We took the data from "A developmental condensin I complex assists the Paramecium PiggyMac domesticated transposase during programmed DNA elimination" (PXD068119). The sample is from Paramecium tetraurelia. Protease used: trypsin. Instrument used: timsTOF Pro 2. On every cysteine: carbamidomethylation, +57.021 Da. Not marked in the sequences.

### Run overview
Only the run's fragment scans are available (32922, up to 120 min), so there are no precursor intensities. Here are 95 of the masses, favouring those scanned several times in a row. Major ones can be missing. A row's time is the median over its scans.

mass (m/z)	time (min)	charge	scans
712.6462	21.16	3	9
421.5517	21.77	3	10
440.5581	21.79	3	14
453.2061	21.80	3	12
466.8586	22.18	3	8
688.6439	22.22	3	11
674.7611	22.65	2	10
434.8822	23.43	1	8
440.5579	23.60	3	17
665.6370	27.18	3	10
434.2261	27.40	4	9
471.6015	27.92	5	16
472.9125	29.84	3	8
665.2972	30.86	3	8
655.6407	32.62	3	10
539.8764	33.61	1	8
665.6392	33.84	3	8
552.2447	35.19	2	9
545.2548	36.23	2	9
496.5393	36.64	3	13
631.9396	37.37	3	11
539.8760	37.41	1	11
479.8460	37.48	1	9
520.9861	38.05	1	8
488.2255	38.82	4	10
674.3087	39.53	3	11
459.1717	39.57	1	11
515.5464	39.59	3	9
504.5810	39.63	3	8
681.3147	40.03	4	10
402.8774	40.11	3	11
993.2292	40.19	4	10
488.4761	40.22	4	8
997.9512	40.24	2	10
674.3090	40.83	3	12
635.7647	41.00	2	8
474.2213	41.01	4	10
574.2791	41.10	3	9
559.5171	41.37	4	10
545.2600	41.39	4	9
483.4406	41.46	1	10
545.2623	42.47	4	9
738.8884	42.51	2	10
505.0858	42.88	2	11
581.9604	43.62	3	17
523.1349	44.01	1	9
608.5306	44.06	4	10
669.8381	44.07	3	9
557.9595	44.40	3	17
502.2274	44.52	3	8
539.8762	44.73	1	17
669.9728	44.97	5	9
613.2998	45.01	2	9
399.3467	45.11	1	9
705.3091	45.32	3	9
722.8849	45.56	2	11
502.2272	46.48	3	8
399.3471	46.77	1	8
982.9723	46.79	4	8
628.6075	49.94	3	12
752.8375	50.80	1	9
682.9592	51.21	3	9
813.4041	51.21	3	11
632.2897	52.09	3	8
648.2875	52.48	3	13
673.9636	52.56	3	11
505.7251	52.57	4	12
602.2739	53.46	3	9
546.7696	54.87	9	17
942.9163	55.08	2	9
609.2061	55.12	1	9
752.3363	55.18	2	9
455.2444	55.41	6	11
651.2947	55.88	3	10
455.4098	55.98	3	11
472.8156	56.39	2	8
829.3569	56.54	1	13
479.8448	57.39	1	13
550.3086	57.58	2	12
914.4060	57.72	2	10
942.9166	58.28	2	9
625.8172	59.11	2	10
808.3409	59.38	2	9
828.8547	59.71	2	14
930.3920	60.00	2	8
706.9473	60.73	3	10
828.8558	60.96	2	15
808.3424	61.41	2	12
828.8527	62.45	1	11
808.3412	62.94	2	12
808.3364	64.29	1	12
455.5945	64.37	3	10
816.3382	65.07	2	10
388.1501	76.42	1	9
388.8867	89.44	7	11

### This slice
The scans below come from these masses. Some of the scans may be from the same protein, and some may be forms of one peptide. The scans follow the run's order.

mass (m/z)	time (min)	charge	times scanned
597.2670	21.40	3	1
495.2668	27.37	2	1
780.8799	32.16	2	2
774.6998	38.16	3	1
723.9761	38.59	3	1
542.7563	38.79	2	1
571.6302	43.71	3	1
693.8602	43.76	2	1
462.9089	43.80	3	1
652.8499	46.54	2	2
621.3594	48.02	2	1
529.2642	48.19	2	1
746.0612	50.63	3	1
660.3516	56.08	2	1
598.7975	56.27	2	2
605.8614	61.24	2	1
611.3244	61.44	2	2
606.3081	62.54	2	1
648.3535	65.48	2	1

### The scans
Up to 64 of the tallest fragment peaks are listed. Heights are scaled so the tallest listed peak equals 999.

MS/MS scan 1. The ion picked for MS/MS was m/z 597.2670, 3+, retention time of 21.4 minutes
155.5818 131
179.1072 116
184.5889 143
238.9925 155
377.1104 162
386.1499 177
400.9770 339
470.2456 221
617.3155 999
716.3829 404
Sequences that fit:
1) CPQCQANNTVFSHAR	90%
From: 40S ribosomal protein S27 (GSPATT00014084001, A0BEL6)
Annotation: b3 at 386.1499, y4 at 470.2456, y5 at 617.3155, y6 at 716.3829

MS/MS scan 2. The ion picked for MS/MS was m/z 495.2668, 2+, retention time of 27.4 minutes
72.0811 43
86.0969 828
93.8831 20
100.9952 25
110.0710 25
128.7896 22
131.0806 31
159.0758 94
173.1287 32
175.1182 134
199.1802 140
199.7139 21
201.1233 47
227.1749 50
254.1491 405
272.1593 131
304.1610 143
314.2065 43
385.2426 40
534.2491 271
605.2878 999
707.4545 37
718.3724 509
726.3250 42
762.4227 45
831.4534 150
Sequences that fit:
1) ASLLATEER	99%
From: Trichocyst matrix protein T4-A (T4A, Q27182) (or a close relative)
Annotation: L/I immonium at 86.0969, a2 at 131.0806, b2 at 159.0758, internal SL-CO at 173.1287, y1 at 175.1182, internal LL-CO at 199.1802, internal SL at 201.1233, internal LL at 227.1749, b3-H2O at 254.1491, b3 at 272.1593, y2 at 304.1610, internal SLL at 314.2065, b4 at 385.2426, y4 at 534.2491, y5 at 605.2878, y6 at 718.3724, y7 at 831.4534

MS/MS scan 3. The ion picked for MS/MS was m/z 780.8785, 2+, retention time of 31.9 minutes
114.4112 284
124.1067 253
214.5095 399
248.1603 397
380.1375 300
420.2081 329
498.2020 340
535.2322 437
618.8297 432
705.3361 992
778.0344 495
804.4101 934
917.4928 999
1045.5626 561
Sequences that fit:
1) SDANQQIVAVDGDTK	99%
From: transketolase (GSPATT00029554001, A0BK57)
Annotation: y2 at 248.1603, y4 at 420.2081, y5 at 535.2322, y7 at 705.3361, y8 at 804.4101, y9 at 917.4928

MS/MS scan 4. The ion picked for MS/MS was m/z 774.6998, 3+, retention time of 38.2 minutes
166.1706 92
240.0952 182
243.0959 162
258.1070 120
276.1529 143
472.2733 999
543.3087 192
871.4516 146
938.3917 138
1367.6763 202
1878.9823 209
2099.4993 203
Sequences that fit:
1) (ac)-AEQEQQQAPAAEQEQAAPVEK	90%
From: Small ribosomal subunit protein uS5 (GSPATT00007690001, A0CID8)
Annotation: internal EQ-H2O at 240.0952, b2 at 243.0959, internal EQ at 258.1070, y2 at 276.1529, y4 at 472.2733, y5 at 543.3087, y8 at 871.4516, b8-NH3 at 938.3917, y13 at 1367.6763

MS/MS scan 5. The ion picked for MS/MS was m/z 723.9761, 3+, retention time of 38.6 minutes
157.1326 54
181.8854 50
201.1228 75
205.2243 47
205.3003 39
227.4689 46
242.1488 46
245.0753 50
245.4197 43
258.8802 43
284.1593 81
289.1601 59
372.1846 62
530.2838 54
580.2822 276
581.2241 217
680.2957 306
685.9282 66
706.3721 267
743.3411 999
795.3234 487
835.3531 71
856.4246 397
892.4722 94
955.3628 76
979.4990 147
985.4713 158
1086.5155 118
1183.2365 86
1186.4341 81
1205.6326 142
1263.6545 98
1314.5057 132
Sequences that fit:
1) HAQDEVDCETEIYQYNR	99%
From: Trichocyst matrix protein (GSPATT00007520001, A0CH13)
Annotation: internal DE at 245.0753, y2 at 289.1601, y4 at 580.2822, b5 at 581.2241, b6 at 680.2957, y5 at 743.3411, b7 at 795.3234, y6 at 856.4246, b8 at 955.3628, y7 at 985.4713, y8 at 1086.5155

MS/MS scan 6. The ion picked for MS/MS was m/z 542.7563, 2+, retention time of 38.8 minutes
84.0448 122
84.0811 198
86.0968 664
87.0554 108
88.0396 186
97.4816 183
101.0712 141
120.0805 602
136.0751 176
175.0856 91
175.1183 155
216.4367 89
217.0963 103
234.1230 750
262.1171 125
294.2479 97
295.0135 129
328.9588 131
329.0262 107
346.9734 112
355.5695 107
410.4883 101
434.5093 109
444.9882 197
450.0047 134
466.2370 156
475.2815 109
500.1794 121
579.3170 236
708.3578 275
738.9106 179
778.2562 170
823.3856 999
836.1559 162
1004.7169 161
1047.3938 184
Sequences that fit:
1) NFDEIQYR	90%
From: NADH dehydrogenase [ubiquinone] 1 alpha subcomplex subunit 1 (GSPATT00000959001, A0CKC9)
Annotation: E-H2O immonium at 84.0448, L/I immonium at 86.0968, a1 at 87.0554, D immonium at 88.0396, Q immonium at 101.0712, F immonium at 120.0805, Y immonium at 136.0751, y1 at 175.1183, a2 at 234.1230, b2 at 262.1171, y3 at 466.2370, y4 at 579.3170, y5 at 708.3578, y6 at 823.3856

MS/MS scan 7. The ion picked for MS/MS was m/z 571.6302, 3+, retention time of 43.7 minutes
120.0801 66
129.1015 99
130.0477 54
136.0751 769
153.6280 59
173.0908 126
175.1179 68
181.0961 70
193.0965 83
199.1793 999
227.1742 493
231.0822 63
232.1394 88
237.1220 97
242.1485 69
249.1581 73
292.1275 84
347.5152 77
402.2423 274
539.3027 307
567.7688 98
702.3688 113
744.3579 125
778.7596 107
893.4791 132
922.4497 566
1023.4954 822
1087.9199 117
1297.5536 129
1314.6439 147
Sequences that fit:
1) LLATYQTGYYHGIGR	99%
From: Innexin (GSPATT00035928001, A0C7N1)
Annotation: Y immonium at 136.0751, internal AT at 173.0908, y1 at 175.1179, a2 at 199.1793, b2 at 227.1742, y2 at 232.1394, internal YQ at 292.1275, y4 at 402.2423, y5 at 539.3027, y10-NH3²⁺ at 567.7688, y6 at 702.3688, y8 at 922.4497, y9 at 1023.4954

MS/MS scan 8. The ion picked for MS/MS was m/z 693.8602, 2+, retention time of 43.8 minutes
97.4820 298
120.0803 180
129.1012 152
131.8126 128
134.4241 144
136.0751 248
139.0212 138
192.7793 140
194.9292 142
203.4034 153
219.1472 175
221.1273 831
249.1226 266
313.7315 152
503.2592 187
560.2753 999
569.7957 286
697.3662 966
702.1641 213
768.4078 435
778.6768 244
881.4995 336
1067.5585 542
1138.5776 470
Sequences that fit:
1) TFAGELAHNLSAR	90%
From: 60S ribosomal protein L32 (GSPATT00019112001, A0DPG3)
Annotation: F immonium at 120.0803, a2 at 221.1273, b2 at 249.1226, y11²⁺ at 569.7957, y6 at 697.3662, y7 at 768.4078, y8 at 881.4995, y10 at 1067.5585, y11 at 1138.5776

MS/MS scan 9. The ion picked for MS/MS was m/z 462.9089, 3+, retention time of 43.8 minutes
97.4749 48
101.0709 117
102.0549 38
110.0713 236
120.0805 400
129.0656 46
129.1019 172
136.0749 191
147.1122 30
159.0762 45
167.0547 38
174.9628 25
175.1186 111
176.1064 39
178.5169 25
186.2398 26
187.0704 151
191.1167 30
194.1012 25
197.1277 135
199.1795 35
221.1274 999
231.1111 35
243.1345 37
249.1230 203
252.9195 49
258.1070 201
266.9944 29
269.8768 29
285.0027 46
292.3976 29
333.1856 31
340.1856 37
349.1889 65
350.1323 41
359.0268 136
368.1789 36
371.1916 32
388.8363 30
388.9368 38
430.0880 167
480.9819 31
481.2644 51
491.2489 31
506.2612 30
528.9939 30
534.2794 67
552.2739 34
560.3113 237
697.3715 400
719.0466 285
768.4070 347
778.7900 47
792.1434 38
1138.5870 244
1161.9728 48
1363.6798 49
The same neutral mass as scan 8, at another charge and at about the same time. Recurring here: scan 8's b2, y6, y7 and y11.
Sequences that fit:
1) TFAGELAHNLSAR	99%
From: 60S ribosomal protein L32 (GSPATT00019112001, A0DPG3)
Annotation: internal AG-CO at 101.0709, E immonium at 102.0549, H immonium at 110.0713, F immonium at 120.0805, internal AG at 129.0656, internal SA at 159.0762, y1 at 175.1186, internal GE at 187.0704, a2 at 221.1274, b2-H2O at 231.1111, internal EL at 243.1345, b2 at 249.1230, internal AGE at 258.1070, y3 at 333.1856, y6-H2O²⁺ at 340.1856, y6²⁺ at 349.1889, internal AGEL at 371.1916, y10²⁺ at 534.2794, y5 at 560.3113, y6 at 697.3715, y7 at 768.4070, y11 at 1138.5870

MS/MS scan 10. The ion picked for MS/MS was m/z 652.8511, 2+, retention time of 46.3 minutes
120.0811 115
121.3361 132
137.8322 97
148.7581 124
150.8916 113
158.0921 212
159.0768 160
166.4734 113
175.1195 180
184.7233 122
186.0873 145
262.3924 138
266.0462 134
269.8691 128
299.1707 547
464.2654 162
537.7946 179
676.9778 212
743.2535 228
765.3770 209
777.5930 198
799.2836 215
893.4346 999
Sequences that fit:
1) NALIQDNVYVR	99%
From: Carbonic anhydrase/acetlytransferase, putative (GSPATT00000379001, Q6BG71)
Annotation: a2 at 158.0921, y1 at 175.1195, b2 at 186.0873, b3 at 299.1707, y6 at 765.3770, y7 at 893.4346

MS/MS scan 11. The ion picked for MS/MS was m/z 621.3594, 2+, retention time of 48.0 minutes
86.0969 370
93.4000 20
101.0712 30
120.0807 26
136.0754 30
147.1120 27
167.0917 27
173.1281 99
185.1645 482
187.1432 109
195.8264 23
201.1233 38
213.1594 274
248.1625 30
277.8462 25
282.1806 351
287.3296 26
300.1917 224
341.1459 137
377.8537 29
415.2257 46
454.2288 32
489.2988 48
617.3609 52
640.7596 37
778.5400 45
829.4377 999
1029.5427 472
Sequences that fit:
1) VISIPDQIQTK	99%
From: Uncharacterized protein (GSPATT00028121001, A0BEW9)
Annotation: L/I immonium at 86.0969, Q immonium at 101.0712, y1 at 147.1120, internal IS-CO at 173.1281, a2 at 185.1645, internal IS at 201.1233, b2 at 213.1594, y2 at 248.1625, b3-H2O at 282.1806, b3 at 300.1917, internal PDQ at 341.1459, y7²⁺ at 415.2257, internal IPDQ at 454.2288, y4 at 489.2988, y5 at 617.3609, y7 at 829.4377, y9 at 1029.5427

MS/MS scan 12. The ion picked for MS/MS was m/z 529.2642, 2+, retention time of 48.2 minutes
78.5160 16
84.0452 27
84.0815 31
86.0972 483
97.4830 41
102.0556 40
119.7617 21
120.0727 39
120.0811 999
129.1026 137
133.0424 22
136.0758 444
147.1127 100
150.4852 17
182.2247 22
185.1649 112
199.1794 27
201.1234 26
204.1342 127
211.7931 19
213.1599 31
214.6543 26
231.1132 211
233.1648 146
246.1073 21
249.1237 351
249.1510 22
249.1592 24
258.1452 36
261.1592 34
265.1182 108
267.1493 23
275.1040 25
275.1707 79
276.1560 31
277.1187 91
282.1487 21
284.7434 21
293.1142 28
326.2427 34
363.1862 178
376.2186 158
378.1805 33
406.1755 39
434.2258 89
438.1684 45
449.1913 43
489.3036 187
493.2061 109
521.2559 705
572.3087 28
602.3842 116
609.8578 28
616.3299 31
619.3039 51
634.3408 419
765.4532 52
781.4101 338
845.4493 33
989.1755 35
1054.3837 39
Sequences that fit:
1) EFFLSASEK	99%
From: PiggyBac transposable element-derived protein domain-containing protein (GSPATT00016532001, A0DFA2)
Annotation: E-H2O immonium at 84.0452, K-NH3 immonium at 84.0815, L/I immonium at 86.0972, a1 at 102.0556, F immonium at 120.0811, y1-H2O at 129.1026, y1 at 147.1127, internal LS at 201.1234, internal FL-CO at 233.1648, internal SAS at 246.1073, a2 at 249.1237, y2-H2O at 258.1452, internal FL at 261.1592, y2 at 276.1560, b2 at 277.1187, y3 at 363.1862, b3-H2O at 406.1755, y4 at 434.2258, y5 at 521.2559, y6-H2O at 616.3299, y6 at 634.3408, y7 at 781.4101

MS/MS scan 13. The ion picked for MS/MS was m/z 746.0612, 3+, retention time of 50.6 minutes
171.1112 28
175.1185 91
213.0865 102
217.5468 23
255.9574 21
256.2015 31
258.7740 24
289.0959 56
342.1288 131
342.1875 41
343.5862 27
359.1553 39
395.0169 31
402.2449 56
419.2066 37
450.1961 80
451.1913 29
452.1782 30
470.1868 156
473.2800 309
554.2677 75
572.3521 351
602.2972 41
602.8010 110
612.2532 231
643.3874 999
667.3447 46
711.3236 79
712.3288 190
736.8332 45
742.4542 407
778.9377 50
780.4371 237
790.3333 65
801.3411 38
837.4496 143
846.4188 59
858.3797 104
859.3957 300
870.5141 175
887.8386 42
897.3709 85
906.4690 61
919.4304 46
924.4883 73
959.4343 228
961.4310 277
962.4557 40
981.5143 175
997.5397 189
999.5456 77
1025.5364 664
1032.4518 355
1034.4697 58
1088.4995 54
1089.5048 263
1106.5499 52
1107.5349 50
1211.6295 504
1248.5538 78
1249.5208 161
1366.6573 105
Sequences that fit:
1) ANRPDLLGSTPDEQVAVAQVR	99%
From: glutathione transferase (GSPATT00028556001, A0BG54)
Annotation: internal LG at 171.1112, y1 at 175.1185, internal PD at 213.0865, internal PDE at 342.1288, b3 at 342.1875, y3 at 402.2449, internal PDEQ at 470.1868, y4 at 473.2800, b5 at 554.2677, y5 at 572.3521, y6 at 643.3874, b6 at 667.3447, y7 at 742.4542, b7 at 780.4371, b8 at 837.4496, y8 at 870.5141, b9-H2O at 906.4690, b9 at 924.4883, a10 at 997.5397, y9 at 999.5456, b10 at 1025.5364, y11 at 1211.6295, b13 at 1366.6573

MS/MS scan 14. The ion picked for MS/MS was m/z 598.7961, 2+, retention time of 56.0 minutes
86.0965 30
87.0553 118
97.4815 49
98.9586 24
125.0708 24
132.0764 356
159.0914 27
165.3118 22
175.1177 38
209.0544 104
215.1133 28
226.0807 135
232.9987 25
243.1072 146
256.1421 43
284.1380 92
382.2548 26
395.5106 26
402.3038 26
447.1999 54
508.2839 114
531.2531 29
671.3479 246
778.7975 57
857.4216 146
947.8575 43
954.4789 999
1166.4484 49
Sequences that fit:
1) NQPWYFVSR	99%
From: Uncharacterized protein (GSPATT00004235001, A0BC74)
Annotation: a1 at 87.0553, W immonium at 159.0914, y1 at 175.1177, a2 at 215.1133, b2-NH3 at 226.0807, b2 at 243.1072, internal PW-CO at 256.1421, internal PW at 284.1380, internal PWY at 447.1999, y4 at 508.2839, y5 at 671.3479, y6 at 857.4216, y7 at 954.4789

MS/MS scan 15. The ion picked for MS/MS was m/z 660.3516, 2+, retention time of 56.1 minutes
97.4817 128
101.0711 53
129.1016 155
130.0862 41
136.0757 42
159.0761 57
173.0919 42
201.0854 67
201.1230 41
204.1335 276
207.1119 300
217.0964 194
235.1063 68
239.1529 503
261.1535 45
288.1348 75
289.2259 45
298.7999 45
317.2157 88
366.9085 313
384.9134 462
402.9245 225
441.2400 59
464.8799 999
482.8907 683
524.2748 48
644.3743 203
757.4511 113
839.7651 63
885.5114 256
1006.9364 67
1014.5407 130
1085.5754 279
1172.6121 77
Sequences that fit:
1) FSAEQLNNVLGK	99%
From: Trichocyst matrix protein (GSPATT00007520001, A0CH13)
Annotation: Q immonium at 101.0711, y1-H2O at 129.1016, y1-NH3 at 130.0862, y2 at 204.1335, a2 at 207.1119, b2-H2O at 217.0964, b2 at 235.1063, b3-H2O at 288.1348, y3 at 317.2157, internal LNNV at 441.2400, y6 at 644.3743, y7 at 757.4511, y8 at 885.5114, y9 at 1014.5407, y10 at 1085.5754, y11 at 1172.6121

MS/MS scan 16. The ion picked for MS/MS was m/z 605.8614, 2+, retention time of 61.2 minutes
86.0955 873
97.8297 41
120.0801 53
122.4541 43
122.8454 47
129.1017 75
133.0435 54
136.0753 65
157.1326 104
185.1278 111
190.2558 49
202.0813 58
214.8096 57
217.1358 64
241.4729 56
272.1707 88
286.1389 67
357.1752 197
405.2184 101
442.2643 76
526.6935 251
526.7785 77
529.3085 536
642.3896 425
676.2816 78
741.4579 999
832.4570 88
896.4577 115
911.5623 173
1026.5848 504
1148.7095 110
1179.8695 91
Sequences that fit:
1) IADGIVLGSIPR	99%
From: PARP1-like PADR1 domain-containing protein (GSPATT00008495001, A0CMJ9)
Annotation: L/I immonium at 86.0955, a2 at 157.1326, b2 at 185.1278, y2 at 272.1707, internal DGI at 286.1389, b4 at 357.1752, y5 at 529.3085, y6 at 642.3896, y7 at 741.4579, y9 at 911.5623, y10 at 1026.5848

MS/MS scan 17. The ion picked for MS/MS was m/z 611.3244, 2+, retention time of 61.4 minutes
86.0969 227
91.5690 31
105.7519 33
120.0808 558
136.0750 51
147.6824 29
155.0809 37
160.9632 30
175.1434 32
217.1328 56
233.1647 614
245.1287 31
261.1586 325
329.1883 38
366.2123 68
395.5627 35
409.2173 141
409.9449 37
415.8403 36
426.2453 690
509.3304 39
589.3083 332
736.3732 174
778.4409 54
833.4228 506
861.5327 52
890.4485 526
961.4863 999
Sequences that fit:
1) FLAGPFYPPGR	99%
From: glutathione transferase (GSPATT00028556001, A0BG54)
Annotation: L/I immonium at 86.0969, F immonium at 120.0808, Y immonium at 136.0750, internal GP at 155.0809, internal PF-CO at 217.1328, a2 at 233.1647, internal PF at 245.1287, b2 at 261.1586, y3 at 329.1883, y4-NH3 at 409.2173, y4 at 426.2453, y5 at 589.3083, y6 at 736.3732, y7 at 833.4228, y8 at 890.4485, y9 at 961.4863

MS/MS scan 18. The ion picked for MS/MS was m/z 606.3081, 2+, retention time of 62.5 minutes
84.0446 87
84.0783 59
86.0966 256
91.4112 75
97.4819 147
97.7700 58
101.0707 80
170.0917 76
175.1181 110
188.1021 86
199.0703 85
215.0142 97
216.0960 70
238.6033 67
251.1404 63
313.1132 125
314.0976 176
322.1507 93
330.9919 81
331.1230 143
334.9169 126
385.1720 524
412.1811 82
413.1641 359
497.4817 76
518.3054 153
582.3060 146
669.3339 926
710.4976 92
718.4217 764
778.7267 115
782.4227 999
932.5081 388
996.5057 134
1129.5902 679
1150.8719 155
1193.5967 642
Sequences that fit:
1) QSDVLSFIM(ox)R	99%
From: Ribosomal protein L15 (GSPATT00032549001, A0BVY0)
Annotation: Q-NH3 immonium at 84.0446, L/I immonium at 86.0966, a1 at 101.0707, y1 at 175.1181, a2 at 188.1021, b2-NH3 at 199.0703, b2 at 216.0960, b3-H2O at 313.1132, b3-NH3 at 314.0976, y2 at 322.1507, b3 at 331.1230, b4-H2O at 412.1811, b4-NH3 at 413.1641, y4-CH4SO at 518.3054, y4 at 582.3060, y5 at 669.3339, y6-CH4SO at 718.4217, y6 at 782.4227, y8-CH4SO at 932.5081, y8 at 996.5057

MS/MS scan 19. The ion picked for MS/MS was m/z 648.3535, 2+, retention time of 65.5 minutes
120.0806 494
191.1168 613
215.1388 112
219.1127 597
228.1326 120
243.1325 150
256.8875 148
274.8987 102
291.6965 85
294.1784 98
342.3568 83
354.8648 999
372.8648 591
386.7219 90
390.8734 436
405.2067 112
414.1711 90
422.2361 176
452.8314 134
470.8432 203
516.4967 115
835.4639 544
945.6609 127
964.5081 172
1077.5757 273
Sequences that fit:
1) AFLENSIVQFK	99%
From: Trichocyst matrix protein T4-A (T4A, Q27182) (or a close relative)
Annotation: F immonium at 120.0806, a2 at 191.1168, internal LE-CO at 215.1388, b2 at 219.1127, internal VQ at 228.1326, internal LE at 243.1325, y2 at 294.1784, y3-NH3 at 405.2067, y3 at 422.2361, y7 at 835.4639, y8 at 964.5081, y9 at 1077.5757

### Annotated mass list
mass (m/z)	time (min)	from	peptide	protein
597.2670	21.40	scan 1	CPQCQANNTVFSHAR	40S ribosomal protein S27 (A0BEL6)
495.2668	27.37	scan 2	ASLLATEER	T4A (or a close relative)
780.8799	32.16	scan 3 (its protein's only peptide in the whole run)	SDANQQIVAVDGDTK	transketolase (A0BK57) (rests on one peptide)
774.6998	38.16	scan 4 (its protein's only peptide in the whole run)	(ac)-AEQEQQQAPAAEQEQAAPVEK	Small ribosomal subunit protein uS5 (A0CID8) (rests on one peptide)
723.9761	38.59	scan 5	HAQDEVDCETEIYQYNR	Trichocyst matrix protein (A0CH13)
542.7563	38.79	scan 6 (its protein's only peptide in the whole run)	NFDEIQYR	NADH dehydrogenase [ubiquinone] 1 alpha subcomplex subunit 1 (A0CKC9) (rests on one peptide)
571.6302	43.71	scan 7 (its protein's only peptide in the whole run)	LLATYQTGYYHGIGR	Innexin (A0C7N1) (rests on one peptide)
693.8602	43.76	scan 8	TFAGELAHNLSAR	60S ribosomal protein L32 (A0DPG3)
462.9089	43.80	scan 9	TFAGELAHNLSAR	60S ribosomal protein L32 (A0DPG3)
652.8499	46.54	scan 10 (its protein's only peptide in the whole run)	NALIQDNVYVR	Carbonic anhydrase/acetlytransferase, putative (Q6BG71) (rests on one peptide)
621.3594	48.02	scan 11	VISIPDQIQTK	Uncharacterized protein (A0BEW9)
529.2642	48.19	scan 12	EFFLSASEK	PiggyBac transposable element-derived protein domain-containing protein (A0DFA2)
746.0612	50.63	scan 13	ANRPDLLGSTPDEQVAVAQVR	glutathione transferase (A0BG54)
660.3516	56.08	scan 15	FSAEQLNNVLGK	Trichocyst matrix protein (A0CH13)
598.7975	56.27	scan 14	NQPWYFVSR	Uncharacterized protein (A0BC74)
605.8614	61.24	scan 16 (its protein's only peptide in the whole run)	IADGIVLGSIPR	PARP1-like PADR1 domain-containing protein (A0CMJ9) (rests on one peptide)
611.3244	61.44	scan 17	FLAGPFYPPGR	glutathione transferase (A0BG54)
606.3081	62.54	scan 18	QSDVLSFIM(ox)R	Ribosomal protein L15 (A0BVY0)
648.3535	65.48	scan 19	AFLENSIVQFK	T4A (or a close relative)

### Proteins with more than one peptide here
- Scans 2 and 19: 2 peptides of Trichocyst matrix protein T4-A (T4A, Q27182). These scans cover residues 244-252 and 276-286 of its 363 residues. Each could also come from a close relative.
- Scans 5 and 15: 2 peptides of Trichocyst matrix protein (GSPATT00007520001, A0CH13). These scans cover residues 84-100 and 214-225 of its 356 residues.
- Scans 13 and 17: 2 peptides of glutathione transferase (GSPATT00028556001, A0BG54). These scans cover residues 82-102 and 207-217 of its 222 residues.